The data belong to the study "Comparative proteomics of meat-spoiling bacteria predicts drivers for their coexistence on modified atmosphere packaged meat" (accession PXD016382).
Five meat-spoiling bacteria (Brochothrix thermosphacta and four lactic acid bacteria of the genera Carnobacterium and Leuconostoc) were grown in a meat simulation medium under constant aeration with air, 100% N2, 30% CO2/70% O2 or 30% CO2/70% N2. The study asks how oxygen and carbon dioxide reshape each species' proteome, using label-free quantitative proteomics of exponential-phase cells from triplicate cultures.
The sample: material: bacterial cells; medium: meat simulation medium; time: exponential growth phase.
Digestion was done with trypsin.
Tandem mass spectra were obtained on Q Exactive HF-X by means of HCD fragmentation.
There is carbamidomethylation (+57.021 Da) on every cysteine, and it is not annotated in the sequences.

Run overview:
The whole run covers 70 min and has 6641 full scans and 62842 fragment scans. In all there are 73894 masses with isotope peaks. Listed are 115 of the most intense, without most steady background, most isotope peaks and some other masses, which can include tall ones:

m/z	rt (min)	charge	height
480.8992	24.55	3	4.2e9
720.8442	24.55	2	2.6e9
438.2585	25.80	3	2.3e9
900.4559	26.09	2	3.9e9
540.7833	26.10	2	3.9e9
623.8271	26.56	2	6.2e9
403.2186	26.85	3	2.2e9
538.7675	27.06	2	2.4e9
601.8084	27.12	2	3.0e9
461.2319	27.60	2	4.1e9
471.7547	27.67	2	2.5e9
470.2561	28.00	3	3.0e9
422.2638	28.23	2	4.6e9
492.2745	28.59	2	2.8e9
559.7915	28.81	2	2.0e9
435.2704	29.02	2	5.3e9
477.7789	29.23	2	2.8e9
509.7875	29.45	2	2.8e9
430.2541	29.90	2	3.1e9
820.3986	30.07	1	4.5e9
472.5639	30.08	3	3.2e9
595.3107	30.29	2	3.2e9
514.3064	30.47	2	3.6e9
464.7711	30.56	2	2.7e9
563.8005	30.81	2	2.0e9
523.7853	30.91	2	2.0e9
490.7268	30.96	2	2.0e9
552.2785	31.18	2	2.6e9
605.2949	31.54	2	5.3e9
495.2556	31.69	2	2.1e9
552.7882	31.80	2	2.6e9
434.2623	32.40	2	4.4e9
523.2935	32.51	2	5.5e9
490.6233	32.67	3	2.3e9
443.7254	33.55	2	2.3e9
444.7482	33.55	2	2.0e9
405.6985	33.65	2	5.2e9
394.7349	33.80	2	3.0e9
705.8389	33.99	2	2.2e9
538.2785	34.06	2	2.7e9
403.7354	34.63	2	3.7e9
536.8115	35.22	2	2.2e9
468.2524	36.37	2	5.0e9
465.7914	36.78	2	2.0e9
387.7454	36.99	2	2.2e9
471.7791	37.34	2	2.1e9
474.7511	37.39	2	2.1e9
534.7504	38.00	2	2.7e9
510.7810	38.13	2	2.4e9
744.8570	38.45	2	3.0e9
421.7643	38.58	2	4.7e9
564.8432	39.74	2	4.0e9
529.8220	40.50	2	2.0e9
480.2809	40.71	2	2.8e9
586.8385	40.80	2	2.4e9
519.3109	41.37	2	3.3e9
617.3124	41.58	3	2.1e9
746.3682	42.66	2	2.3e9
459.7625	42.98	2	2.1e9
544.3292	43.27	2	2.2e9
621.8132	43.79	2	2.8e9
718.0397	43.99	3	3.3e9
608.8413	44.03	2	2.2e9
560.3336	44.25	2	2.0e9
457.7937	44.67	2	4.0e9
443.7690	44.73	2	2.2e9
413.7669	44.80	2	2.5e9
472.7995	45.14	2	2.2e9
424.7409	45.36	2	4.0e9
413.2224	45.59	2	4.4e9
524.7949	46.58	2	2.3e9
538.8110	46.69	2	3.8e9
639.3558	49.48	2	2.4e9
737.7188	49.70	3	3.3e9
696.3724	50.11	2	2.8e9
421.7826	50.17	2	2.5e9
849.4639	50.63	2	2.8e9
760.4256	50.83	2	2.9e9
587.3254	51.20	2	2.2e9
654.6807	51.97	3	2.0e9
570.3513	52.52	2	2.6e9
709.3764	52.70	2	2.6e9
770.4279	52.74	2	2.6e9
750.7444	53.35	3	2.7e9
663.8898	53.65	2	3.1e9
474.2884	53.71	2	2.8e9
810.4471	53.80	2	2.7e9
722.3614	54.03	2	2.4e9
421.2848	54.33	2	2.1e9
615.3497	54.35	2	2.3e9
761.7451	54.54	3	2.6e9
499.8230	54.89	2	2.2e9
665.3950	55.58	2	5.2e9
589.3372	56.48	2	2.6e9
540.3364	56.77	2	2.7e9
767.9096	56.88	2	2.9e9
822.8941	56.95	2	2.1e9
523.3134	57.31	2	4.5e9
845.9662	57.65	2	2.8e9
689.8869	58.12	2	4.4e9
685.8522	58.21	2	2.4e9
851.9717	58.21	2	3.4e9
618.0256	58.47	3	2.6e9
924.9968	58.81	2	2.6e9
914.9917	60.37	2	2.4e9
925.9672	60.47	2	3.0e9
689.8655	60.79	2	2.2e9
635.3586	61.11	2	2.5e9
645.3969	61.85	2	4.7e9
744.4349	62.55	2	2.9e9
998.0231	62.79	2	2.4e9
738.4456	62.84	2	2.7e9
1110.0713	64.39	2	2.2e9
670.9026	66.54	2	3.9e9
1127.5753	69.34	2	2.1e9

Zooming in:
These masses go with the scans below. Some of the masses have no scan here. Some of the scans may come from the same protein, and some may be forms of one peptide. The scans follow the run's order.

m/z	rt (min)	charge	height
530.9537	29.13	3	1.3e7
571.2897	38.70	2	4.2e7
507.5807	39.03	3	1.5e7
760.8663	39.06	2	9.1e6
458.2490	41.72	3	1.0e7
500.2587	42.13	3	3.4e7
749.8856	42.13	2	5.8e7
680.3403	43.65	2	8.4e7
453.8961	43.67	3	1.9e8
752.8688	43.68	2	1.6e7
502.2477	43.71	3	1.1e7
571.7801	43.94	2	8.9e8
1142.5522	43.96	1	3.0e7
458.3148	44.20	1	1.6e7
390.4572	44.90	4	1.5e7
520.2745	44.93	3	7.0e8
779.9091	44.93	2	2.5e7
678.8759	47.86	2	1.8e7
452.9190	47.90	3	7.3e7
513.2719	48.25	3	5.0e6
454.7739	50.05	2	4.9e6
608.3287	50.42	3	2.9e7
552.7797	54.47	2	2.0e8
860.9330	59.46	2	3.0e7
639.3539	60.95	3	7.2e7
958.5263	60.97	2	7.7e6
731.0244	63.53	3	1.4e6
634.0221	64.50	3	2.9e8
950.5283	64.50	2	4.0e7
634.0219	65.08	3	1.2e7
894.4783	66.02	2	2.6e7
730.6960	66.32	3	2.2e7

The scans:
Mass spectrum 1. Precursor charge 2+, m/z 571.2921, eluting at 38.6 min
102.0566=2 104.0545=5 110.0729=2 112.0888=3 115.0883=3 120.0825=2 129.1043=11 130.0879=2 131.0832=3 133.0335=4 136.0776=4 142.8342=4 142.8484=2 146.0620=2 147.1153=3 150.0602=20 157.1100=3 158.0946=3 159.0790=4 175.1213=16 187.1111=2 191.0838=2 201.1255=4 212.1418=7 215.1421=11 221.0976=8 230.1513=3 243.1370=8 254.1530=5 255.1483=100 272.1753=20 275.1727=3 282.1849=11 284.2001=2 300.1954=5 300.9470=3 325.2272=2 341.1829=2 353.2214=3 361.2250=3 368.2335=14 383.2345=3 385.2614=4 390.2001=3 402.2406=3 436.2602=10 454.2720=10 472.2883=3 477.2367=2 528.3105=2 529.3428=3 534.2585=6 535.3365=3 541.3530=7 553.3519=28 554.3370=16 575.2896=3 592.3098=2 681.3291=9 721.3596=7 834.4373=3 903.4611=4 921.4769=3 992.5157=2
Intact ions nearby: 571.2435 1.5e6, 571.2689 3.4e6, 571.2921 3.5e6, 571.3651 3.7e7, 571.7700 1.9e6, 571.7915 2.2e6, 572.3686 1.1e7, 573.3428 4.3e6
Best candidate: KYTAQEISAM
Match confidence: 80%
Fragment annotation: 102.0566 -> E immonium; 104.0545 -> M immonium; 136.0776 -> Y immonium; 150.0602 -> y1; 221.0976 -> y2; 575.2896 -> b5-NH3; 592.3098 -> b5; 721.3596 -> b6; 834.4373 -> b7; 903.4611 -> b8-H2O; 921.4769 -> b8; 992.5157 -> b9

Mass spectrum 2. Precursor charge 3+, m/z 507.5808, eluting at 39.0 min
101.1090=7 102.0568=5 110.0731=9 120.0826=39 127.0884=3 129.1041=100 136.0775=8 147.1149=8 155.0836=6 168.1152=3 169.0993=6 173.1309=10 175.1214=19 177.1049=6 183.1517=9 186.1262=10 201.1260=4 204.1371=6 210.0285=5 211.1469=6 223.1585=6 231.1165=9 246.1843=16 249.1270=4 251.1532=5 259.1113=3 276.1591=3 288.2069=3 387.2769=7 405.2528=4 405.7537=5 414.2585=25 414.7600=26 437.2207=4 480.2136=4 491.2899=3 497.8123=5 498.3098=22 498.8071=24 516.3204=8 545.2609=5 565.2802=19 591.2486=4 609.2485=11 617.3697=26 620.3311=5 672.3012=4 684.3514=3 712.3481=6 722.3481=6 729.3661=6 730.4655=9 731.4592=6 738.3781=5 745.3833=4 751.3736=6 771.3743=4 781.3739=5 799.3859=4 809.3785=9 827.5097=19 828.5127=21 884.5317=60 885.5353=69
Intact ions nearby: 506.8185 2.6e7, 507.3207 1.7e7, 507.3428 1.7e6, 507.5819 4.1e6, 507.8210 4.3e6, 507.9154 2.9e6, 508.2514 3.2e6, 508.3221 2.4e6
Best candidate: HIGEAGFSIEM(ox)EGK
Match confidence: 99%
Fragment annotation: 101.1090 -> K immonium; 102.0568 -> E immonium; 110.0731 -> H immonium; 120.0826 -> F immonium; 129.1041 -> y1-H2O; 147.1149 -> y1; 204.1371 -> y2; 223.1585 -> a2; 251.1532 -> b2; 437.2207 -> b4; 480.2136 -> y4; 545.2609 -> y5-CH4SO; 565.2802 -> b6; 591.2486 -> y5-H2O; 684.3514 -> a7; 712.3481 -> b7; 722.3481 -> y6; 745.3833 -> y7-CH4SO; 781.3739 -> b8-H2O; 799.3859 -> b8; 809.3785 -> y7
Apparently also in the isolation window: KGPLTEVLR (2+), giving 175.1214 -> y1; 186.1262 -> b2; 288.2069 -> y2; 387.2769 -> y3; 516.3204 -> y4; 617.3697 -> y5; 827.5097 -> y7; 884.5317 -> y8

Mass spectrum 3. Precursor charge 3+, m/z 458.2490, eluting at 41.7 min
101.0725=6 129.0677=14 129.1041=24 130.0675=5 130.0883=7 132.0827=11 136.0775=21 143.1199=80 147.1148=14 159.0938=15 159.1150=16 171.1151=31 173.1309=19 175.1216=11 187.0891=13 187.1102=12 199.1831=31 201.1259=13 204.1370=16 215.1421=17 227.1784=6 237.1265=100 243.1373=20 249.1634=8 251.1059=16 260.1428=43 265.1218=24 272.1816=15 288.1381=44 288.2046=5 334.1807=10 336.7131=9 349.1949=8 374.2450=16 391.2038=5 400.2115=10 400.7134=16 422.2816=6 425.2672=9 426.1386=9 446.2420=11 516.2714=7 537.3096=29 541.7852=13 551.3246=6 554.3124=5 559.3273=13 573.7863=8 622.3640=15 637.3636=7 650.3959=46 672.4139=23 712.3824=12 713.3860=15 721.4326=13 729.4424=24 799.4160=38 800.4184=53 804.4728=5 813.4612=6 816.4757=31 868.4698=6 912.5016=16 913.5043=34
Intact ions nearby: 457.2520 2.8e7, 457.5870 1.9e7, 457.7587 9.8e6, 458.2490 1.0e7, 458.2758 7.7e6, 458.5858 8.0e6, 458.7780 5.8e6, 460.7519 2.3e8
Best candidate: IIDYM(ox)VAEFKK
Match confidence: 90%
Fragment annotation: 129.1041 -> y1-H2O; 130.0883 -> y1-NH3; 136.0775 -> Y immonium; 147.1148 -> y1; 199.1831 -> a2; 227.1784 -> b2; 422.2816 -> y3; 516.2714 -> y8(2+); 541.7852 -> y9-CH4SO(2+); 551.3246 -> y4; 573.7863 -> y9(2+); 622.3640 -> y5; 721.4326 -> y6; 804.4728 -> y7-CH4SO; 868.4698 -> y7
Apparently also in the isolation window: AVTWISGTEHIR (3+), giving 171.1151 -> b2; 175.1216 -> y1; 288.2046 -> y2; 425.2672 -> y3; 554.3124 -> y4; 712.3824 -> y6; 799.4160 -> y7; 912.5016 -> y8

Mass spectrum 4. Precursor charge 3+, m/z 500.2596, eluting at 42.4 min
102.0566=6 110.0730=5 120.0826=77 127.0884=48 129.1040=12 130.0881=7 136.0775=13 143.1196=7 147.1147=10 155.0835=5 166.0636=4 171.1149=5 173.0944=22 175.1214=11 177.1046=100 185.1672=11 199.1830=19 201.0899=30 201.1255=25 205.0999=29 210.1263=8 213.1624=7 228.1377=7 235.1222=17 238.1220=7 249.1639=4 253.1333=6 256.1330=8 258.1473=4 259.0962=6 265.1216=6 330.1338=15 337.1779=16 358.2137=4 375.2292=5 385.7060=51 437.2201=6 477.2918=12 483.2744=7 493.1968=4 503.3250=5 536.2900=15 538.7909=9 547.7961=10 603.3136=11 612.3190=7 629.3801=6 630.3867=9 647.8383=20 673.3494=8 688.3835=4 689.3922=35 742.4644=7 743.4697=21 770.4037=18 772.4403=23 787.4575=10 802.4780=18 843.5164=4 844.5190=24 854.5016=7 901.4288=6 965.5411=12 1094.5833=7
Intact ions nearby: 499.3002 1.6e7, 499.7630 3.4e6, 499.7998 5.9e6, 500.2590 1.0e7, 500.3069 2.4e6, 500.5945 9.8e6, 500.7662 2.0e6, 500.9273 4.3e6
Best candidate: GFAEEYLGEKVEK
Match confidence: 99%
Fragment annotation: 102.0566 -> E immonium; 120.0826 -> F immonium; 129.1040 -> y1-H2O; 130.0881 -> y1-NH3; 136.0775 -> Y immonium; 143.1196 -> internal-LG-CO; 147.1147 -> y1; 171.1149 -> internal-LG; 173.0944 -> internal-AE-CO; 177.1046 -> a2; 201.0899 -> internal-AE; 205.0999 -> b2; 258.1473 -> y2-H2O; 259.0962 -> internal-EE; 330.1338 -> internal-AEE; 375.2292 -> y3; 483.2744 -> y8(2+); 493.1968 -> internal-AEEY; 503.3250 -> y4; 538.7909 -> y9-H2O(2+); 547.7961 -> y9(2+); 603.3136 -> y10-H2O(2+); 612.3190 -> y10(2+); 647.8383 -> y11(2+); 689.3922 -> y6; 802.4780 -> y7; 965.5411 -> y8; 1094.5833 -> y9

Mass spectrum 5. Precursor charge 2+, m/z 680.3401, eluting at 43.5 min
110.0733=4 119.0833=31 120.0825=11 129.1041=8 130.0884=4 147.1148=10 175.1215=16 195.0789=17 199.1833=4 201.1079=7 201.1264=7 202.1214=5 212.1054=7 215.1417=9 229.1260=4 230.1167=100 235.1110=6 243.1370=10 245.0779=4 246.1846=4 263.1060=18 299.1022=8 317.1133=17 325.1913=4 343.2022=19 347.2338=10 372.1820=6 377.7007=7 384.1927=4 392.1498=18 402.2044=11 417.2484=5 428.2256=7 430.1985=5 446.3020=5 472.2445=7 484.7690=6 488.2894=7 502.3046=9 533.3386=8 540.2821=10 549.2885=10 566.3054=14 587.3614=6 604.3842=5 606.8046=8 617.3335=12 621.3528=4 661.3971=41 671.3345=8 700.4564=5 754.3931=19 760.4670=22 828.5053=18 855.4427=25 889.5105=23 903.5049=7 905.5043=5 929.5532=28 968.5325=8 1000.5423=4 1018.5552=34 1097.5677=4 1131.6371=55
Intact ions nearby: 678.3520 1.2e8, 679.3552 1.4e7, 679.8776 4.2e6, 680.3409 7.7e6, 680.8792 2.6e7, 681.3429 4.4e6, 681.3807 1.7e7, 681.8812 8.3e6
Best candidate: FDELTHDLVDR
Match confidence: 99%
Fragment annotation: 110.0733 -> H immonium; 120.0825 -> F immonium; 175.1215 -> y1; 235.1110 -> a2; 263.1060 -> b2; 377.7007 -> y6(2+); 392.1498 -> b3; 428.2256 -> y7(2+); 484.7690 -> y8(2+); 502.3046 -> y4; 540.2821 -> y9-H2O(2+); 549.2885 -> y9(2+); 606.8046 -> y10(2+); 617.3335 -> y5; 671.3345 -> p-H2O(2+); 754.3931 -> y6; 855.4427 -> y7; 968.5325 -> y8; 1097.5677 -> y9

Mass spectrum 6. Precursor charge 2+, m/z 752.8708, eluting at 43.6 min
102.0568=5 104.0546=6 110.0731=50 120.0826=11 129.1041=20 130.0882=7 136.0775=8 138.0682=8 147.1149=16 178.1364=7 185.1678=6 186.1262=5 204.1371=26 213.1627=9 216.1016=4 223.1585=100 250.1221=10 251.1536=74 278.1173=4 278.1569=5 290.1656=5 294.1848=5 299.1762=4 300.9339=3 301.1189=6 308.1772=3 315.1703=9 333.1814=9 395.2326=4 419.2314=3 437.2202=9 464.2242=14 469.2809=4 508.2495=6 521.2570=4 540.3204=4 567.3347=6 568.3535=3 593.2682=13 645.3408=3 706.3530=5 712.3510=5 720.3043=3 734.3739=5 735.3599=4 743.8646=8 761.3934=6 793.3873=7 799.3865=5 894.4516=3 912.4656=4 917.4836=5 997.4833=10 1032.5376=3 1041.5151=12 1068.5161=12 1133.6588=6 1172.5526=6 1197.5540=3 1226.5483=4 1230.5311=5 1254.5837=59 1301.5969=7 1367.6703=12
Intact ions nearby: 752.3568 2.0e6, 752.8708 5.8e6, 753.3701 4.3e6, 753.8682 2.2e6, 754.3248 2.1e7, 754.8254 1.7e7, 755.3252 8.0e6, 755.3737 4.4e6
Against scan 2, this peptide measures about 15.99 Da lighter. The peaks in common include that scan's b2, b4, b7, b8, y1 and y2. Shifted by that mass: scan 2's y4 to 464.2242, y6 to 706.3530, y7 to 793.3873.
Best candidate: HIGEAGFSIEMEGK
Match confidence: 99%
Fragment annotation: 102.0568 -> E immonium; 104.0546 -> M immonium; 110.0731 -> H immonium; 120.0826 -> F immonium; 129.1041 -> y1-H2O; 130.0882 -> y1-NH3; 147.1149 -> y1; 186.1262 -> y2-H2O; 204.1371 -> y2; 223.1585 -> a2; 251.1536 -> b2; 290.1656 -> b3-H2O; 308.1772 -> b3; 315.1703 -> y3-H2O; 333.1814 -> y3; 437.2202 -> b4; 464.2242 -> y4; 521.2570 -> b10(2+); 593.2682 -> y5; 706.3530 -> y6; 712.3510 -> b7; 743.8646 -> p-H2O(2+); 793.3873 -> y7; 799.3865 -> b8; 894.4516 -> b9-H2O; 912.4656 -> b9; 997.4833 -> y9; 1041.5151 -> b10; 1068.5161 -> y10; 1172.5526 -> b11; 1197.5540 -> y11; 1254.5837 -> y12; 1301.5969 -> b12; 1367.6703 -> y13

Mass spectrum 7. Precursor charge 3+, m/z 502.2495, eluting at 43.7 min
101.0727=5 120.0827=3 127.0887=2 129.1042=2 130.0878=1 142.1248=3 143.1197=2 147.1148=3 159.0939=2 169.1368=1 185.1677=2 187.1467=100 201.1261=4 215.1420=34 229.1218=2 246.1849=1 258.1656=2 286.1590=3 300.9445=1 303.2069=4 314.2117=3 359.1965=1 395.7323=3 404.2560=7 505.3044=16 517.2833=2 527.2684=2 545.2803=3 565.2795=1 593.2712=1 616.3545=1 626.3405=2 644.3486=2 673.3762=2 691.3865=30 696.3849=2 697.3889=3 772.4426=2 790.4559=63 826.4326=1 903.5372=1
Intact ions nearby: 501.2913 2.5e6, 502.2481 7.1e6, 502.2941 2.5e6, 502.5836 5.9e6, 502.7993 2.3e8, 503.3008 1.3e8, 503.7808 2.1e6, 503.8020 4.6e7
Best candidate: HIGEAGFSIEMEGK
Match confidence: 60%
Fragment annotation: 120.0827 -> F immonium; 130.0878 -> y1-NH3; 147.1148 -> y1; 565.2795 -> b6; 593.2712 -> y5

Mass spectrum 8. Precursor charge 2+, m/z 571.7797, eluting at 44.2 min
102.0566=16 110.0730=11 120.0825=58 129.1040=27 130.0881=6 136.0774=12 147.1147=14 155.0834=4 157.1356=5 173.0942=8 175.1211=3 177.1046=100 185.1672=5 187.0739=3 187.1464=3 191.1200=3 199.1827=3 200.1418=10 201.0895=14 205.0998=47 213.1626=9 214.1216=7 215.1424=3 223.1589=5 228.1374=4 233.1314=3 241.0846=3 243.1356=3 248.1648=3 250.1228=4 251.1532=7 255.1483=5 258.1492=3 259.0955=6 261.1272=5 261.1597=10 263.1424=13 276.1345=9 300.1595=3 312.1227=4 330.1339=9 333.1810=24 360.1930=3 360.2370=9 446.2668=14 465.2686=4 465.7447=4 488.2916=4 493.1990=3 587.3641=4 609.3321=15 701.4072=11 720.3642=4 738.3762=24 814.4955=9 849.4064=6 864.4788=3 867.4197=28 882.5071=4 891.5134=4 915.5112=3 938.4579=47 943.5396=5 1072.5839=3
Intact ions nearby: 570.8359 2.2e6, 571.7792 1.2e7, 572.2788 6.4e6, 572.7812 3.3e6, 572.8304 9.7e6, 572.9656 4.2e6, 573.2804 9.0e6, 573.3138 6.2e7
Relative to scan 4, the neutral mass is about 356.21 Da lighter. Recurring here: scan 4's b2 and y1. Shifted by that mass: scan 4's y6 to 333.1810 (y3 here), y7 to 446.2668 (y4 here), y8 to 609.3321 (y5 here), y9 to 738.3762 (y6 here).
Best candidate: GFAEEYLGEK
Match confidence: 99%
Fragment annotation: 102.0566 -> E immonium; 120.0825 -> F immonium; 129.1040 -> y1-H2O; 130.0881 -> y1-NH3; 136.0774 -> Y immonium; 147.1147 -> y1; 173.0942 -> internal-AE-CO; 177.1046 -> a2; 187.0739 -> internal-GE; 201.0895 -> internal-AE; 205.0998 -> b2; 241.0846 -> internal-EE-H2O; 258.1492 -> y2-H2O; 259.0955 -> internal-EE; 276.1345 -> b3; 300.1595 -> internal-LGE; 312.1227 -> internal-AEE-H2O; 330.1339 -> internal-AEE; 333.1810 -> y3; 446.2668 -> y4; 493.1990 -> internal-AEEY; 609.3321 -> y5; 720.3642 -> y6-H2O; 738.3762 -> y6; 849.4064 -> y7-H2O; 867.4197 -> y7; 938.4579 -> y8

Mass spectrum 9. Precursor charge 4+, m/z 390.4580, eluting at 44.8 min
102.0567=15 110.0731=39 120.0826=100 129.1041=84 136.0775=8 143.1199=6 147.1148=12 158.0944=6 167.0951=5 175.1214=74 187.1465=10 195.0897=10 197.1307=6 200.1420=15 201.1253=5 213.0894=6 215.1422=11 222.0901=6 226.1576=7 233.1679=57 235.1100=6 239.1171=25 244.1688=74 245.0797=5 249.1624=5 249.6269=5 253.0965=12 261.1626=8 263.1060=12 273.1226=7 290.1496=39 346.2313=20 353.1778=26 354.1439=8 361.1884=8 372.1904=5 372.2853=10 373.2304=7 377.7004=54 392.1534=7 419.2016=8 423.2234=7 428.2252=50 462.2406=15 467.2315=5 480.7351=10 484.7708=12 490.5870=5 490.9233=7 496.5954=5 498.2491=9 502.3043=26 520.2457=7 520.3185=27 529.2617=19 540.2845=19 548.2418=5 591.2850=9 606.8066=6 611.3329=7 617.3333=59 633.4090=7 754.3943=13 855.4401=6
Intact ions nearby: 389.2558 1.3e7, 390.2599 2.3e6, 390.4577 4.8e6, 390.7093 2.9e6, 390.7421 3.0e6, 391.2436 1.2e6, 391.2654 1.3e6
Against scan 5, the neutral mass is about 199.14 Da heavier. Shared peaks include that scan's y4, y5, y6, y6(2+), y7, y7(2+), y8(2+) and y10(2+). Shifted by that mass: that scan's b2 to 462.2406 (b4 here), b3 to 591.2850 (b5 here).
Best candidate: AKFDELTHDLVDR
Match confidence: 99%
Fragment annotation: 102.0567 -> E immonium; 110.0731 -> H immonium; 120.0826 -> F immonium; 158.0944 -> y1-NH3; 175.1214 -> y1; 187.1465 -> internal-LT-CO; 197.1307 -> internal-LT-H2O; 200.1420 -> b2; 215.1422 -> internal-LT; 235.1100 -> internal-FD-CO; 239.1171 -> internal-TH; 245.0797 -> internal-DE; 253.0965 -> internal-HD; 263.1060 -> internal-FD; 273.1226 -> y2-NH3; 290.1496 -> y2; 353.1778 -> b9(3+); 354.1439 -> internal-THD; 372.1904 -> y3-NH3; 377.7004 -> y6(2+); 392.1534 -> internal-FDE; 428.2252 -> y7(2+); 462.2406 -> b4; 467.2315 -> internal-LTHD; 484.7708 -> y8(2+); 496.5954 -> y12(3+); 502.3043 -> y4; 520.2457 -> internal-KFDE; 529.2617 -> b9(2+); 540.2845 -> y9-H2O(2+); 591.2850 -> b5; 606.8066 -> y10(2+); 617.3333 -> y5; 754.3943 -> y6; 855.4401 -> y7

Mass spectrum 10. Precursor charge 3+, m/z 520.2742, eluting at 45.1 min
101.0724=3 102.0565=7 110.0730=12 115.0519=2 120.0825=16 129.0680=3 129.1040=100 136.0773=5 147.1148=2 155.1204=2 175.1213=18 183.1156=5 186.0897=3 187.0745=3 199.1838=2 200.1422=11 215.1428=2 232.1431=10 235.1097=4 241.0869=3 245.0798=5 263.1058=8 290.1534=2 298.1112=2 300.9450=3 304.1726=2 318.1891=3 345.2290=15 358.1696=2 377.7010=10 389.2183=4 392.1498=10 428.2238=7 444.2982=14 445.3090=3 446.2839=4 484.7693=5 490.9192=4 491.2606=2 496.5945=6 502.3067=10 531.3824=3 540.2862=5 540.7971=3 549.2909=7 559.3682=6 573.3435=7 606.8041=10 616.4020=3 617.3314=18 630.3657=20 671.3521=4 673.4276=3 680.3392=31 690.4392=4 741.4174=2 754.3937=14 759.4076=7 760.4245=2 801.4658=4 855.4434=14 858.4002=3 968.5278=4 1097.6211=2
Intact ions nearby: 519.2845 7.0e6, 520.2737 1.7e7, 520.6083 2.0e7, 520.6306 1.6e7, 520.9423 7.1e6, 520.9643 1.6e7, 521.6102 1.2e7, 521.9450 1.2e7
The same neutral mass as scan 9, at another charge and at about the same time. Shared peaks include that scan's y5, y6, y6(2+), y7, y7(2+), y8(2+), y10(2+) and y12(3+).
Best candidate: AKFDELTHDLVDR
Match confidence: 99%
Fragment annotation: 102.0565 -> E immonium; 110.0730 -> H immonium; 120.0825 -> F immonium; 175.1213 -> y1; 183.1156 -> b2-NH3; 200.1422 -> b2; 290.1534 -> y2; 377.7010 -> y6(2+); 389.2183 -> y3; 392.1498 -> internal-FDE; 428.2238 -> y7(2+); 484.7693 -> y8(2+); 496.5945 -> y12(3+); 502.3067 -> y4; 540.2862 -> y9-H2O(2+); 549.2909 -> y9(2+); 606.8041 -> y10(2+); 617.3314 -> y5; 680.3392 -> y11(2+); 754.3937 -> y6; 855.4434 -> y7; 968.5278 -> y8
Apparently also in the isolation window: KLGFIGGQEGEVIGR (3+), giving 232.1431 -> y2; 345.2290 -> y3; 444.2982 -> y4; 446.2839 -> b4; 559.3682 -> b5; 573.3435 -> y5; 630.3657 -> y6; 759.4076 -> y7

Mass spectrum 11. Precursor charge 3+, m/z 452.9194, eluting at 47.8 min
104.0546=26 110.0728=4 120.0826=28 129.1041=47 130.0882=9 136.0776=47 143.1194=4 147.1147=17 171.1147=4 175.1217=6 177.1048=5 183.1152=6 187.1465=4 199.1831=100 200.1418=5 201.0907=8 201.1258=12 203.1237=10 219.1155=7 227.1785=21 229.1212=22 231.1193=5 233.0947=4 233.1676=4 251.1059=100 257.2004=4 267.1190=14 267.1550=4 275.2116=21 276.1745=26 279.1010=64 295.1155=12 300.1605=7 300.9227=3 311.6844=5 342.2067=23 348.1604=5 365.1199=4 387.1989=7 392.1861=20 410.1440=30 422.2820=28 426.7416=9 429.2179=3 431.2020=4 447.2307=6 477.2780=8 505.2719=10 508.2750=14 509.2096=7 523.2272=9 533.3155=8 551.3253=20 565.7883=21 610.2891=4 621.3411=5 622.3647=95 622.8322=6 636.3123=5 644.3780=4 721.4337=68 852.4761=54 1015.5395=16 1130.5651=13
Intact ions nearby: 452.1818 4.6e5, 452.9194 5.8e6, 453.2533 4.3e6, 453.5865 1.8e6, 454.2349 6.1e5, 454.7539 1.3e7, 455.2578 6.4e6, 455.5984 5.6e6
Against scan 3, this peptide measures about 15.99 Da lighter. The peaks in common include that scan's b2, y1, y3, y4, y5 and y6. Moved by the same mass, divided by the ion's charge: scan 3's y7 to 852.4761, y8(2+) to 508.2750, y9(2+) to 565.7883.
Best candidate: IIDYMVAEFKK
Match confidence: 99%
Fragment annotation: 104.0546 -> M immonium; 120.0826 -> F immonium; 129.1041 -> y1-H2O; 130.0882 -> y1-NH3; 136.0776 -> Y immonium; 143.1194 -> internal-VA-CO; 147.1147 -> y1; 171.1147 -> internal-VA; 199.1831 -> a2; 201.0907 -> internal-AE; 201.1258 -> internal-ID-CO; 203.1237 -> internal-MV-CO; 227.1785 -> b2; 229.1212 -> internal-ID; 231.1193 -> internal-MV; 251.1059 -> internal-DY-CO; 257.2004 -> y2-H2O; 267.1190 -> internal-YM-CO; 275.2116 -> y2; 276.1745 -> internal-FK; 279.1010 -> internal-DY; 295.1155 -> internal-YM; 300.1605 -> internal-VAE; 311.6844 -> y5(2+); 342.2067 -> b3; 348.1604 -> internal-AEF; 392.1861 -> internal-IDY; 410.1440 -> internal-DYM; 422.2820 -> y3; 426.7416 -> y7(2+); 431.2020 -> internal-MVAE; 447.2307 -> internal-VAEF; 477.2780 -> a4; 505.2719 -> b4; 508.2750 -> y8(2+); 509.2096 -> internal-DYMV; 523.2272 -> internal-IDYM; 533.3155 -> y4-H2O; 551.3253 -> y4; 565.7883 -> y9(2+); 622.3647 -> y5; 636.3123 -> b5; 721.4337 -> y6; 852.4761 -> y7; 1015.5395 -> y8; 1130.5651 -> y9

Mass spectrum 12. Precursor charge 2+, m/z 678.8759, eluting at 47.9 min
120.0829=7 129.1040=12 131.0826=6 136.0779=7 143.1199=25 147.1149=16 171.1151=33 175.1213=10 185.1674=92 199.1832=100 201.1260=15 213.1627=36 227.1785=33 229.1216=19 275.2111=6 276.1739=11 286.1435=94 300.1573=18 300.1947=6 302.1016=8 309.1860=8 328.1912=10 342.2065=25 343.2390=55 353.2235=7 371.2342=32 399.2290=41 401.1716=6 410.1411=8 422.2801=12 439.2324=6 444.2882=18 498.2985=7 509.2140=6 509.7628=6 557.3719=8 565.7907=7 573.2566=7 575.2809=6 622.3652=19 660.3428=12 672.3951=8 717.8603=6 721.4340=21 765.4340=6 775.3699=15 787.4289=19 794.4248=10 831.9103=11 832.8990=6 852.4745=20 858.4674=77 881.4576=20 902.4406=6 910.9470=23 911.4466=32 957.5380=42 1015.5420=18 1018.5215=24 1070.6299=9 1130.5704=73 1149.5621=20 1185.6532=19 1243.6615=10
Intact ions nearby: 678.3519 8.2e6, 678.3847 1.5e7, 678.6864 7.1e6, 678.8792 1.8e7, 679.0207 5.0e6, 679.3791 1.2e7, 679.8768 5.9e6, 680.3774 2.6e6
The same neutral mass as scan 11, at another charge and at about the same time. The peaks in common include that scan's y2, y3, y5, y6, y7, y8, y9 and y9(2+).
Best candidate: IIDYMVAEFKK
Match confidence: 99%
Fragment annotation: 120.0829 -> F immonium; 129.1040 -> y1-H2O; 136.0779 -> Y immonium; 147.1149 -> y1; 199.1832 -> a2; 227.1785 -> b2; 275.2111 -> y2; 300.1573 -> internal-VAE; 342.2065 -> b3; 410.1411 -> internal-DYM; 422.2801 -> y3; 509.2140 -> internal-DYMV; 565.7907 -> y9(2+); 622.3652 -> y5; 721.4340 -> y6; 852.4745 -> y7; 1015.5420 -> y8; 1130.5704 -> y9; 1243.6615 -> y10
Apparently also in the isolation window: VADLVADDITPVK (2+), giving 171.1151 -> b2; 286.1435 -> b3; 343.2390 -> y3; 399.2290 -> b4; 444.2882 -> y4; 498.2985 -> b5; 557.3719 -> y5; 787.4289 -> y7; 858.4674 -> y8; 957.5380 -> y9; 1070.6299 -> y10; 1185.6532 -> y11

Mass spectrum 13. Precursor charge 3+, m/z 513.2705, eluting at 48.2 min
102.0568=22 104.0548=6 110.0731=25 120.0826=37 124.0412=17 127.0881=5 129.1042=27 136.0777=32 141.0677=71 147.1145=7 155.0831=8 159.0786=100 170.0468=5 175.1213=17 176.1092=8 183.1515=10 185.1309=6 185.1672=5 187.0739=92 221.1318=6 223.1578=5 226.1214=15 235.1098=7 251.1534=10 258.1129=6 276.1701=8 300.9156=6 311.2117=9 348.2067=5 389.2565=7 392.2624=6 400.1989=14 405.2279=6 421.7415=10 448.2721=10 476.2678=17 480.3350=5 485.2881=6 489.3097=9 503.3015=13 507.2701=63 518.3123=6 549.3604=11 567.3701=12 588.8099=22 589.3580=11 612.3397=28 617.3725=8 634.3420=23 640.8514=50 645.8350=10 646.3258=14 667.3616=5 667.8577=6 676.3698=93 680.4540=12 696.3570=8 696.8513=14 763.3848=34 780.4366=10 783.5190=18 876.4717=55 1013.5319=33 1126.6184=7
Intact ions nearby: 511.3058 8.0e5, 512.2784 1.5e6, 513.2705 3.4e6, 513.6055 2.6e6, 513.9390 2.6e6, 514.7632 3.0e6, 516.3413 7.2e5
Best candidate: GEAGPLHLEMNLTR
Match confidence: 99%
Fragment annotation: 102.0568 -> E immonium; 104.0548 -> M immonium; 110.0731 -> H immonium; 127.0881 -> internal-GP-CO; 155.0831 -> internal-GP; 159.0786 -> a2; 175.1213 -> y1; 187.0739 -> b2; 223.1578 -> internal-LH-CO; 226.1214 -> internal-AGP; 251.1534 -> internal-LH; 258.1129 -> b3; 276.1701 -> y2; 348.2067 -> internal-PLH; 389.2565 -> y3; 405.2279 -> internal-GPLH; 485.2881 -> y4-H2O; 503.3015 -> y4; 507.2701 -> y8(2+); 612.3397 -> y10(2+); 634.3420 -> y5; 640.8514 -> y11(2+); 667.3616 -> y12-H2O(2+); 667.8577 -> y12-NH3(2+); 676.3698 -> y12(2+); 763.3848 -> y6; 876.4717 -> y7; 1013.5319 -> y8; 1126.6184 -> y9

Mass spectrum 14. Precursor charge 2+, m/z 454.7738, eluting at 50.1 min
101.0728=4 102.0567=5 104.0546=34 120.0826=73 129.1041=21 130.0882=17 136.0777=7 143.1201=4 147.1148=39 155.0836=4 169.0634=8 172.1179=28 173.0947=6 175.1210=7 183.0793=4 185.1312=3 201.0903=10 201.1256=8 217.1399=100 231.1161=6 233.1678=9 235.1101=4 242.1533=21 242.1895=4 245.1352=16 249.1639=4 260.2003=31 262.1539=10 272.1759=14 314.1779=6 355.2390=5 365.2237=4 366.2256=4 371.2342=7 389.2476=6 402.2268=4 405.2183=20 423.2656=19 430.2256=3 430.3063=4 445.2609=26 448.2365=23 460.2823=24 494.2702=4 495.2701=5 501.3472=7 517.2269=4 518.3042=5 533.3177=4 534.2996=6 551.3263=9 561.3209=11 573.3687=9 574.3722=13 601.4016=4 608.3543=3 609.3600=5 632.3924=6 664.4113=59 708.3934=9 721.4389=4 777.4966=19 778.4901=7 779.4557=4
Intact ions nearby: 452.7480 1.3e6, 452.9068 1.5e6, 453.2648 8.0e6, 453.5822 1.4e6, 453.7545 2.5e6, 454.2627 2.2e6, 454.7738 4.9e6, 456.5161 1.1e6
Best candidate: MILQYLK
Match confidence: 80%
Other candidates: MILQYIK (confidence 15%)
I/L variants: identical fragment masses.
Fragment annotation, taking the likeliest candidate: 101.0728 -> Q immonium; 104.0546 -> M immonium; 129.1041 -> y1-H2O; 130.0882 -> y1-NH3; 136.0777 -> Y immonium; 147.1148 -> y1; 217.1399 -> a2; 242.1533 -> internal-LQ; 242.1895 -> y2-H2O; 245.1352 -> b2; 260.2003 -> y2; 355.2390 -> internal-ILQ; 389.2476 -> y6(2+); 405.2183 -> internal-LQY; 423.2656 -> y3; 518.3042 -> internal-ILQY; 533.3177 -> y4-H2O; 534.2996 -> y4-NH3; 551.3263 -> y4; 664.4113 -> y5; 777.4966 -> y6

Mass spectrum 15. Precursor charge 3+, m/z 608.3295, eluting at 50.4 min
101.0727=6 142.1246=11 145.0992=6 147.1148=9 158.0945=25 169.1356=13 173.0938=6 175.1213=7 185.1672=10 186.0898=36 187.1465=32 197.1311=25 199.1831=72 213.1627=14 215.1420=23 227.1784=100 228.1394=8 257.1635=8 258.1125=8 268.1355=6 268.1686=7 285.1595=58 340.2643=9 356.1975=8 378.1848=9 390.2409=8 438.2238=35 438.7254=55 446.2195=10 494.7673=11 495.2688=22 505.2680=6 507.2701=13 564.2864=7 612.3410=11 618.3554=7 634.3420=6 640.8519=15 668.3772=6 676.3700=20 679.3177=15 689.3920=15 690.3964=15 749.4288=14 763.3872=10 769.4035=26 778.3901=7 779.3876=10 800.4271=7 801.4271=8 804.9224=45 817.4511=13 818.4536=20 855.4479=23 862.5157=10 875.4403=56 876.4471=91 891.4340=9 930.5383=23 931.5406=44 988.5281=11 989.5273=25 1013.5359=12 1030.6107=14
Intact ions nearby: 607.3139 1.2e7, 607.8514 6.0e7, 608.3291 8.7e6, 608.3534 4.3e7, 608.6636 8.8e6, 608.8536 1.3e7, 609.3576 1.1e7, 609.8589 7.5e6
Compared with scan 13, the neutral mass is about 285.18 Da heavier. Recurring here: scan 13's y1, y5, y6, y8, y8(2+), y10(2+), y11(2+) and y12(2+).
Best candidate: ITAGEAGPLHLEMNLTR
Match confidence: 99%
Fragment annotation: 158.0945 -> y1-NH3; 175.1213 -> y1; 187.1465 -> a2; 197.1311 -> b2-H2O; 215.1420 -> b2; 258.1125 -> internal-AGE; 268.1686 -> b3-H2O; 507.2701 -> y8(2+); 612.3410 -> y10(2+); 634.3420 -> y5; 640.8519 -> y11(2+); 676.3700 -> y12(2+); 763.3872 -> y6; 769.4035 -> y14(2+); 804.9224 -> y15(2+); 855.4479 -> y16(2+); 1013.5359 -> y8

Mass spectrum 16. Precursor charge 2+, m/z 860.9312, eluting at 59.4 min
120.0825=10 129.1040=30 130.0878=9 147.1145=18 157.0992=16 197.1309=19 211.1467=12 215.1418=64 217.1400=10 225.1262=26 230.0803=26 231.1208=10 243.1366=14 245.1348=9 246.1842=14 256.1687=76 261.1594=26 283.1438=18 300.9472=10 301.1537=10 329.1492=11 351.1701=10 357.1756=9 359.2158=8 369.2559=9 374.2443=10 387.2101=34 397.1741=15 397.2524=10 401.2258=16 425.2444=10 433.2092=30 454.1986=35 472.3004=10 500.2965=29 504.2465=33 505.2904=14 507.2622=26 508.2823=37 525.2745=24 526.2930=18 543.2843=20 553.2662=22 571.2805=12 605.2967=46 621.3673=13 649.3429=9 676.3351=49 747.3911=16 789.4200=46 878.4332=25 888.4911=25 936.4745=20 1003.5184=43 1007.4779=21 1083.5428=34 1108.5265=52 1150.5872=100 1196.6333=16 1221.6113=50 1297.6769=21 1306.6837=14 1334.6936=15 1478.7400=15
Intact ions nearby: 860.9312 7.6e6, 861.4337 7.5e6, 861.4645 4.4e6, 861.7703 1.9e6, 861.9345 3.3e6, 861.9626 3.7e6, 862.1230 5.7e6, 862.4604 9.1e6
Best candidate: ELGDGVFDVLATAGDNK
Match confidence: 99%
Fragment annotation: 120.0825 -> F immonium; 129.1040 -> y1-H2O; 130.0878 -> y1-NH3; 147.1145 -> y1; 157.0992 -> internal-GV; 215.1418 -> a2; 225.1262 -> b2-H2O; 230.0803 -> internal-DN; 243.1366 -> b2; 261.1594 -> y2; 301.1537 -> internal-ATAG; 329.1492 -> internal-GDGV; 397.1741 -> b4-H2O; 433.2092 -> y4; 454.1986 -> b5-H2O; 504.2465 -> y5; 543.2843 -> a6; 553.2662 -> b6-H2O; 571.2805 -> b6; 605.2967 -> y6; 676.3351 -> y7; 789.4200 -> y8; 888.4911 -> y9; 1003.5184 -> y10; 1150.5872 -> y11; 1306.6837 -> y13; 1478.7400 -> y15

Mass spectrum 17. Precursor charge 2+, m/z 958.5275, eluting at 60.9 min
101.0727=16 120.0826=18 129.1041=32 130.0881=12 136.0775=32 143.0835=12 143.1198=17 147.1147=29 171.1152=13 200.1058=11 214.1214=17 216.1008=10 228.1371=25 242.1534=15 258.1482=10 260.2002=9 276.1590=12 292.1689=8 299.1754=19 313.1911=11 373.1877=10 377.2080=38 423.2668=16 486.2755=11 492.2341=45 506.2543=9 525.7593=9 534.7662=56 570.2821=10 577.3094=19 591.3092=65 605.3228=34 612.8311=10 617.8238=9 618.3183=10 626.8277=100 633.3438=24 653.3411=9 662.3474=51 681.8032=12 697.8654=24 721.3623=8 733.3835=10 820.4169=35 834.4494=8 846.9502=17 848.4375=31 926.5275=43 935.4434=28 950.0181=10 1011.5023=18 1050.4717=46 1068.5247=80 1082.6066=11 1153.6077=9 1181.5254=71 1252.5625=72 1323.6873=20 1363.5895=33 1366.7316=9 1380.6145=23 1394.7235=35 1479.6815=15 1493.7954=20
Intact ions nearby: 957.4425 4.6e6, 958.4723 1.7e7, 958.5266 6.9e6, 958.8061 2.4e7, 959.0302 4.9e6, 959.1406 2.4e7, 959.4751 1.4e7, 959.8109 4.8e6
Best candidate: KYTAQEISAM(ox)ILQYLK
Match confidence: 99%
Fragment annotation: 101.0727 -> Q immonium; 129.1041 -> y1-H2O; 130.0881 -> y1-NH3; 136.0775 -> Y immonium; 147.1147 -> y1; 260.2002 -> y2; 292.1689 -> b2; 423.2668 -> y3; 570.2821 -> b10(2+); 617.8238 -> b11-H2O(2+); 618.3183 -> b11-NH3(2+); 626.8277 -> b11(2+); 721.3623 -> b6; 820.4169 -> b14-NH3(2+); 834.4494 -> b7; 926.5275 -> p-CH4SO(2+); 950.0181 -> p-NH3(2+); 1082.6066 -> y9; 1493.7954 -> b13
Apparently also in the isolation window: RTDLFSQYGIAAAVQAMDDSQLDTEK (3+), giving 276.1590 -> y2; 373.1877 -> b3; 377.2080 -> y3; 486.2755 -> b4; 492.2341 -> y4; 605.3228 -> y5; 633.3438 -> b5; 733.3835 -> y6; 848.4375 -> b7; 935.4434 -> y8; 1011.5023 -> b8; 1050.4717 -> y9; 1068.5247 -> b9; 1252.5625 -> y11; 1323.6873 -> b12; 1380.6145 -> y12; 1394.7235 -> b13; 1479.6815 -> y13

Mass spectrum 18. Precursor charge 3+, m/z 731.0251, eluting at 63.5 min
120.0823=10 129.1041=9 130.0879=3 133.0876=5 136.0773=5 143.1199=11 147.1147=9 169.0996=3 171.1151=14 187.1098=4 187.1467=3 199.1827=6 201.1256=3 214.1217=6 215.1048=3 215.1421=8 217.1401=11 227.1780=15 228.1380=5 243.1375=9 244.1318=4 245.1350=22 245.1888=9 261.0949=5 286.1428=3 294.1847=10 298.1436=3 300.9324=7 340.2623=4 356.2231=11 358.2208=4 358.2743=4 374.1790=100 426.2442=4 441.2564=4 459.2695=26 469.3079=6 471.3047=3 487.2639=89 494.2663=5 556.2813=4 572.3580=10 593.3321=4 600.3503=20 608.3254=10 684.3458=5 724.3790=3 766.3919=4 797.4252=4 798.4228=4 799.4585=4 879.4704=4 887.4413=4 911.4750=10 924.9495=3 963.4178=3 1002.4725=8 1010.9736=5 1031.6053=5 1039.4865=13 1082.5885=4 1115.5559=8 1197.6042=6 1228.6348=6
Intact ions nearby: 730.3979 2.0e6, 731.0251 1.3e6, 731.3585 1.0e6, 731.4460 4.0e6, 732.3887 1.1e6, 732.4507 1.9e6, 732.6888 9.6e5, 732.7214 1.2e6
Best candidate: LGGDDFDN(deam)KIIDYMVAEFK
Match confidence: 90%
Fragment annotation: 120.0823 -> F immonium; 129.1041 -> y1-H2O; 130.0879 -> y1-NH3; 136.0773 -> Y immonium; 143.1199 -> a2; 147.1147 -> y1; 171.1151 -> b2; 228.1380 -> b3; 294.1847 -> y2; 494.2663 -> y4; 593.3321 -> y5; 724.3790 -> y6; 887.4413 -> y7; 924.9495 -> y15(2+); 963.4178 -> b9; 1002.4725 -> y8; 1010.9736 -> y17(2+); 1039.4865 -> y18(2+); 1115.5559 -> y9; 1228.6348 -> y10

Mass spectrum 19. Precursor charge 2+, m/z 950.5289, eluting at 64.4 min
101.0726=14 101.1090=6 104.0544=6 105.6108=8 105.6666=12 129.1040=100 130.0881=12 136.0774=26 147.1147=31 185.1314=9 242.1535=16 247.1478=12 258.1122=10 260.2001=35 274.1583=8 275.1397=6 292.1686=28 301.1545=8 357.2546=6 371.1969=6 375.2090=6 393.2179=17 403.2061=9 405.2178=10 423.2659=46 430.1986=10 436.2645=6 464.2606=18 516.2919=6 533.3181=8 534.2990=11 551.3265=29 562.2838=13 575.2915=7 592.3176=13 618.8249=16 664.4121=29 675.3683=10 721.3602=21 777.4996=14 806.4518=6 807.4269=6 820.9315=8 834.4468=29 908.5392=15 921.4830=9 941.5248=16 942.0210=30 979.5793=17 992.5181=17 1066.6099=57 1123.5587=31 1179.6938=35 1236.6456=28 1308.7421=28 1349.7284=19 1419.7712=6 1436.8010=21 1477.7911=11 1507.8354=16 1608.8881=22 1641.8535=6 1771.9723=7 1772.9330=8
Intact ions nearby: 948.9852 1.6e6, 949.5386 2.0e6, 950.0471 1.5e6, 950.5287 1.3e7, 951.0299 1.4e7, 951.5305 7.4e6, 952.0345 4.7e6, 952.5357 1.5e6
Relative to scan 17, this peptide measures about 16.00 Da lighter. The peaks in common include that scan's b2, b6, b7, y1, y2 and y3. Moved by the same mass, divided by the ion's charge: scan 17's b10(2+) to 562.2838, b11(2+) to 618.8249, b13 to 1477.7911, y9 to 1066.6099.
Best candidate: KYTAQEISAMILQYLK
Match confidence: 99%
Fragment annotation: 101.0726 -> Q immonium; 101.1090 -> a1; 104.0544 -> M immonium; 129.1040 -> y1-H2O; 130.0881 -> y1-NH3; 136.0774 -> Y immonium; 147.1147 -> y1; 242.1535 -> internal-LQ; 258.1122 -> internal-QE; 260.2001 -> y2; 274.1583 -> b2-H2O; 275.1397 -> b2-NH3; 292.1686 -> b2; 301.1545 -> internal-TAQ; 371.1969 -> internal-QEI; 375.2090 -> b3-H2O; 393.2179 -> b3; 403.2061 -> internal-ISAM; 405.2178 -> internal-LQY; 423.2659 -> y3; 430.1986 -> internal-TAQE; 436.2645 -> a4; 464.2606 -> b4; 533.3181 -> y4-H2O; 534.2990 -> y4-NH3; 551.3265 -> y4; 562.2838 -> b10(2+); 575.2915 -> b5-NH3; 592.3176 -> b5; 618.8249 -> b11(2+); 664.4121 -> y5; 675.3683 -> b12(2+); 721.3602 -> b6; 777.4996 -> y6; 806.4518 -> a7; 820.9315 -> b14(2+); 834.4468 -> b7; 908.5392 -> y7; 921.4830 -> b8; 941.5248 -> p-H2O(2+); 942.0210 -> p-NH3(2+); 979.5793 -> y8; 992.5181 -> b9; 1066.6099 -> y9; 1123.5587 -> b10; 1179.6938 -> y10; 1236.6456 -> b11; 1308.7421 -> y11; 1349.7284 -> b12; 1419.7712 -> y12-NH3; 1436.8010 -> y12; 1477.7911 -> b13; 1507.8354 -> y13; 1608.8881 -> y14

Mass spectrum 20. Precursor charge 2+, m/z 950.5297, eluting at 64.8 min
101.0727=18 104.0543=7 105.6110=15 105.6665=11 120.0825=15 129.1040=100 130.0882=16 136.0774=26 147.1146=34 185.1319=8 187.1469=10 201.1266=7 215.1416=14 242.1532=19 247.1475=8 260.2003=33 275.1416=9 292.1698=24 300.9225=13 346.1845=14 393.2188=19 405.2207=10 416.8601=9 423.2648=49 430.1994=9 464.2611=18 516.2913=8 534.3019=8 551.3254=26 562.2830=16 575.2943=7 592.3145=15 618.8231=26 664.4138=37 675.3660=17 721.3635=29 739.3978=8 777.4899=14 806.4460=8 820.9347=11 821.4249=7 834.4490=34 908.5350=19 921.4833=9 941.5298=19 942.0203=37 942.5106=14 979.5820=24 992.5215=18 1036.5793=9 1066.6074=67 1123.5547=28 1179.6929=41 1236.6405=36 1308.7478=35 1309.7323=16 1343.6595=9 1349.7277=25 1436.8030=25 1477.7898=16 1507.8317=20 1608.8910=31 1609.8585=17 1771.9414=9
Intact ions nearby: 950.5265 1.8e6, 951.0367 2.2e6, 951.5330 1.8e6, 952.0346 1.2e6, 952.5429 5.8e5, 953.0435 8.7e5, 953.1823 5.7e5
Same precursor as scan 19 and at about the same time. The peaks in common include that scan's y7, y8, y9, y10, y11, y12, y13 and y14.
Best candidate: KYTAQEISAMILQYLK
Match confidence: 99%
Fragment annotation: 101.0727 -> Q immonium; 104.0543 -> M immonium; 129.1040 -> y1-H2O; 130.0882 -> y1-NH3; 136.0774 -> Y immonium; 147.1146 -> y1; 201.1266 -> internal-IS; 242.1532 -> internal-LQ; 260.2003 -> y2; 275.1416 -> b2-NH3; 292.1698 -> b2; 393.2188 -> b3; 405.2207 -> internal-LQY; 423.2648 -> y3; 430.1994 -> internal-TAQE; 464.2611 -> b4; 534.3019 -> y4-NH3; 551.3254 -> y4; 562.2830 -> b10(2+); 575.2943 -> b5-NH3; 592.3145 -> b5; 618.8231 -> b11(2+); 664.4138 -> y5; 675.3660 -> b12(2+); 721.3635 -> b6; 739.3978 -> b13(2+); 777.4899 -> y6; 806.4460 -> a7; 820.9347 -> b14(2+); 834.4490 -> b7; 908.5350 -> y7; 921.4833 -> b8; 941.5298 -> p-H2O(2+); 942.0203 -> p-NH3(2+); 979.5820 -> y8; 992.5215 -> b9; 1066.6074 -> y9; 1123.5547 -> b10; 1179.6929 -> y10; 1236.6405 -> b11; 1308.7478 -> y11; 1349.7277 -> b12; 1436.8030 -> y12; 1477.7898 -> b13; 1507.8317 -> y13; 1608.8910 -> y14; 1771.9414 -> y15

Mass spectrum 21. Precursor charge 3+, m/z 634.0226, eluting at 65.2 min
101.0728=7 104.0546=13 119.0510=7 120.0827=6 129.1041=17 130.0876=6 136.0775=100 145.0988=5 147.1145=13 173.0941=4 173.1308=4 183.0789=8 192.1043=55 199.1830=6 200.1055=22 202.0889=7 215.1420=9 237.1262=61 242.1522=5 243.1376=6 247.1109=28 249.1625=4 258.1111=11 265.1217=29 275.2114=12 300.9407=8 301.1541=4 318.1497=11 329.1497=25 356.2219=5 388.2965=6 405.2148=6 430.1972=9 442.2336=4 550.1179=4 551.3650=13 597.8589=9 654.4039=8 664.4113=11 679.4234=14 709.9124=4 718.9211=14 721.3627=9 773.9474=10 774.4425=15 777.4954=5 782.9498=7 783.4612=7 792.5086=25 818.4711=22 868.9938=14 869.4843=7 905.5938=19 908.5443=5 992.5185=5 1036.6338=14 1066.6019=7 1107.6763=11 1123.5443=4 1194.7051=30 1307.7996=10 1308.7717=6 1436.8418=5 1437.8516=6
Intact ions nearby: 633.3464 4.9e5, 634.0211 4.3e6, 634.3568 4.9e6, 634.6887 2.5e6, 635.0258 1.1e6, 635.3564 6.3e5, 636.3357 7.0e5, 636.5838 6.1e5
Same neutral mass and time as scan 20, whose b6, b9, b10, y5, y6, y7, y9 and y11 are here too. So this is probably the same peptide, though this scan can't settle it alone.
Best candidate: no confident match

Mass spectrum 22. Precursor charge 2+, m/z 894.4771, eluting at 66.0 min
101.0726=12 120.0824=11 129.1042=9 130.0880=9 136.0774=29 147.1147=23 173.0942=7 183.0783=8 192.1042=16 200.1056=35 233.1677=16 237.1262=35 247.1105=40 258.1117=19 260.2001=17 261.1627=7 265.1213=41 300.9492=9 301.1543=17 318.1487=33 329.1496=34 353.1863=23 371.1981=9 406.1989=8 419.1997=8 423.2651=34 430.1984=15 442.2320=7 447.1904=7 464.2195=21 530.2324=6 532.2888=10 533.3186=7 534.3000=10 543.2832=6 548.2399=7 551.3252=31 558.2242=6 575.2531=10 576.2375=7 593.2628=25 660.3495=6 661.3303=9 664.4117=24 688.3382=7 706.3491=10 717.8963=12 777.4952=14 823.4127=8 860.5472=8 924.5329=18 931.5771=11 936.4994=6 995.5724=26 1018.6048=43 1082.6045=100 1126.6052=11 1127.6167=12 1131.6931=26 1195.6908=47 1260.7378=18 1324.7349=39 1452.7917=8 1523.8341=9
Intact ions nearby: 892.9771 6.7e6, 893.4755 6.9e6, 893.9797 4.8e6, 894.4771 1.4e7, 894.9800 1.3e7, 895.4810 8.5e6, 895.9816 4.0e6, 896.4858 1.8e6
Compared with scan 17, the neutral mass is about 128.10 Da lighter. The peaks in common include that scan's y1, y2, y3 and y9. Shifted by that mass: that scan's b6 to 593.2628 (b5 here), b7 to 706.3491 (b6 here).
Best candidate: YTAQEISAM(ox)ILQYLK
Match confidence: 99%
Fragment annotation: 101.0726 -> Q immonium; 129.1042 -> y1-H2O; 130.0880 -> y1-NH3; 136.0774 -> Y immonium; 147.1147 -> y1; 173.0942 -> internal-TA; 200.1056 -> internal-AQ; 237.1262 -> a2; 247.1105 -> b2-H2O; 258.1117 -> internal-QE; 260.2001 -> y2; 265.1213 -> b2; 301.1543 -> internal-TAQ; 318.1487 -> b3-H2O; 329.1496 -> internal-AQE; 353.1863 -> internal-QEI-H2O; 371.1981 -> internal-QEI; 419.1997 -> internal-ISAM(ox); 423.2651 -> y3; 430.1984 -> internal-TAQE; 442.2320 -> internal-AQEI; 447.1904 -> b4-NH3; 464.2195 -> b4; 533.3186 -> y4-H2O; 534.3000 -> y4-NH3; 551.3252 -> y4; 575.2531 -> b5-H2O; 576.2375 -> b5-NH3; 593.2628 -> b5; 664.4117 -> y5; 688.3382 -> b6-H2O; 706.3491 -> b6; 717.8963 -> y12-H2O(2+); 777.4952 -> y6; 924.5329 -> y7; 931.5771 -> y8-CH4SO; 995.5724 -> y8; 1018.6048 -> y9-CH4SO; 1082.6045 -> y9; 1131.6931 -> y10-CH4SO; 1195.6908 -> y10; 1260.7378 -> y11-CH4SO; 1324.7349 -> y11; 1452.7917 -> y12; 1523.8341 -> y13

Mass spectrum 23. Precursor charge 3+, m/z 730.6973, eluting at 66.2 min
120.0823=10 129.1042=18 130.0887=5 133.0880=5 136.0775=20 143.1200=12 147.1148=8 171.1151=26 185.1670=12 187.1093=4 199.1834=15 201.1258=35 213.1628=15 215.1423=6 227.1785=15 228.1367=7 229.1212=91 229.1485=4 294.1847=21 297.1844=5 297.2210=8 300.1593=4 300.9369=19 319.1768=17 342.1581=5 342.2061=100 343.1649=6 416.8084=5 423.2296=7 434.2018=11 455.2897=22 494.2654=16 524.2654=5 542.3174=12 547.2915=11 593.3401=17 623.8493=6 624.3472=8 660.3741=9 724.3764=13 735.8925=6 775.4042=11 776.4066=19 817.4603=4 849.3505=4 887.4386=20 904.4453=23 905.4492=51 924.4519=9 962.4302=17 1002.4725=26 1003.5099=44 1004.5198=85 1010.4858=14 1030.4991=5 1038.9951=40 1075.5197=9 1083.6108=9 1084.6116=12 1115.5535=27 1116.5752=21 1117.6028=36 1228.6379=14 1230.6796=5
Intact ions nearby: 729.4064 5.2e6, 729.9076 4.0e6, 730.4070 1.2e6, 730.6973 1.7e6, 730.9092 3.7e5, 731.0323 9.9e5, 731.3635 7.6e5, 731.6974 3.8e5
Compared with scan 18, this peptide measures about 0.98 Da lighter. Recurring here: that scan's y2, y4, y5, y6, y7, y8, y9 and y10. Shifted by that mass, divided by the ion's charge: scan 18's b9 to 962.4302, y15(2+) to 924.4519, y17(2+) to 1010.4858, y18(2+) to 1038.9951.
Best candidate: LGGDDFDNKIIDYMVAEFK
Match confidence: 99%
Fragment annotation: 120.0823 -> F immonium; 129.1042 -> y1-H2O; 130.0887 -> y1-NH3; 136.0775 -> Y immonium; 143.1200 -> a2; 147.1148 -> y1; 171.1151 -> b2; 228.1367 -> b3; 294.1847 -> y2; 300.1593 -> internal-VAE; 343.1649 -> b4; 423.2296 -> y3; 494.2654 -> y4; 593.3401 -> y5; 724.3764 -> y6; 735.8925 -> y12(2+); 887.4386 -> y7; 924.4519 -> y15(2+); 962.4302 -> b9; 1002.4725 -> y8; 1010.4858 -> y17(2+); 1038.9951 -> y18(2+); 1075.5197 -> b10; 1115.5535 -> y9; 1228.6379 -> y10
Apparently also in the isolation window: DILIVEDIIDSGR (2+), giving 229.1212 -> b2; 319.1768 -> y3; 342.2061 -> b3; 434.2018 -> y4; 455.2897 -> b4; 547.2915 -> y5; 660.3741 -> y6; 775.4042 -> y7; 904.4453 -> y8; 1003.5099 -> y9

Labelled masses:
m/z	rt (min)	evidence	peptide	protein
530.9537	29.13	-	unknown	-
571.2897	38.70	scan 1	KYTAQEISAM (uncertain)	dnaK, if the peptide is right
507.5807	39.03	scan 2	HIGEAGFSIEM(ox)EGK	dnaK
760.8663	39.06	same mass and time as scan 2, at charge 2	HIGEAGFSIEM(ox)EGK	dnaK
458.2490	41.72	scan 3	IIDYM(ox)VAEFKK	dnaK
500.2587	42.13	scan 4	GFAEEYLGEKVEK	dnaK
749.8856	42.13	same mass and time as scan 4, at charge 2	GFAEEYLGEKVEK	dnaK
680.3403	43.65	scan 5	FDELTHDLVDR	dnaK
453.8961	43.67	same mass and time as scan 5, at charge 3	FDELTHDLVDR	dnaK
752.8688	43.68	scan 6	HIGEAGFSIEMEGK	dnaK
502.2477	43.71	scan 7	HIGEAGFSIEMEGK (uncertain)	dnaK, if the peptide is right
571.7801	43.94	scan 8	GFAEEYLGEK	dnaK
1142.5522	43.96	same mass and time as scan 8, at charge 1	GFAEEYLGEK	dnaK
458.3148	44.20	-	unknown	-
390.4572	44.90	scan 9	AKFDELTHDLVDR	dnaK
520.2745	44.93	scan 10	AKFDELTHDLVDR	dnaK
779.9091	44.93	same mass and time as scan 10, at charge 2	AKFDELTHDLVDR	dnaK
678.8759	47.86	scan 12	IIDYMVAEFKK	dnaK
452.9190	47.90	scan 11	IIDYMVAEFKK	dnaK
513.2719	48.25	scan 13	GEAGPLHLEMNLTR	dnaK
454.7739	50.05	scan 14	MILQYLK (I or L uncertain)	dnaK
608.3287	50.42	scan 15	ITAGEAGPLHLEMNLTR	dnaK
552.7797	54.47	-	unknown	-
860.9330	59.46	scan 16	ELGDGVFDVLATAGDNK	dnaK
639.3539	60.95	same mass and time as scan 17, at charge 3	KYTAQEISAM(ox)ILQYLK	dnaK
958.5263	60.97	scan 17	KYTAQEISAM(ox)ILQYLK	dnaK
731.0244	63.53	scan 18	LGGDDFDN(deam)KIIDYMVAEFK	dnaK
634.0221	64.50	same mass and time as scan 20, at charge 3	KYTAQEISAMILQYLK	dnaK
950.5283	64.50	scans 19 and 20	KYTAQEISAMILQYLK	dnaK
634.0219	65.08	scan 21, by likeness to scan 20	KYTAQEISAMILQYLK	dnaK
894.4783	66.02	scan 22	YTAQEISAM(ox)ILQYLK	dnaK
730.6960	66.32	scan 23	LGGDDFDNKIIDYMVAEFK	dnaK

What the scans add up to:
- Scans 2, 3, 4, 5, 6, 8, 9, 10, 11, 12, 13, 14, 15, 16, 17, 18, 19, 20, 22 and 23: 13 peptides of Chaperone protein DnaK (dnaK, A0AAW9JWT8). These scans cover residues 70-112, 181-217 and 257-286 of its 610 residues. Scans 1 and 7 may belong here too.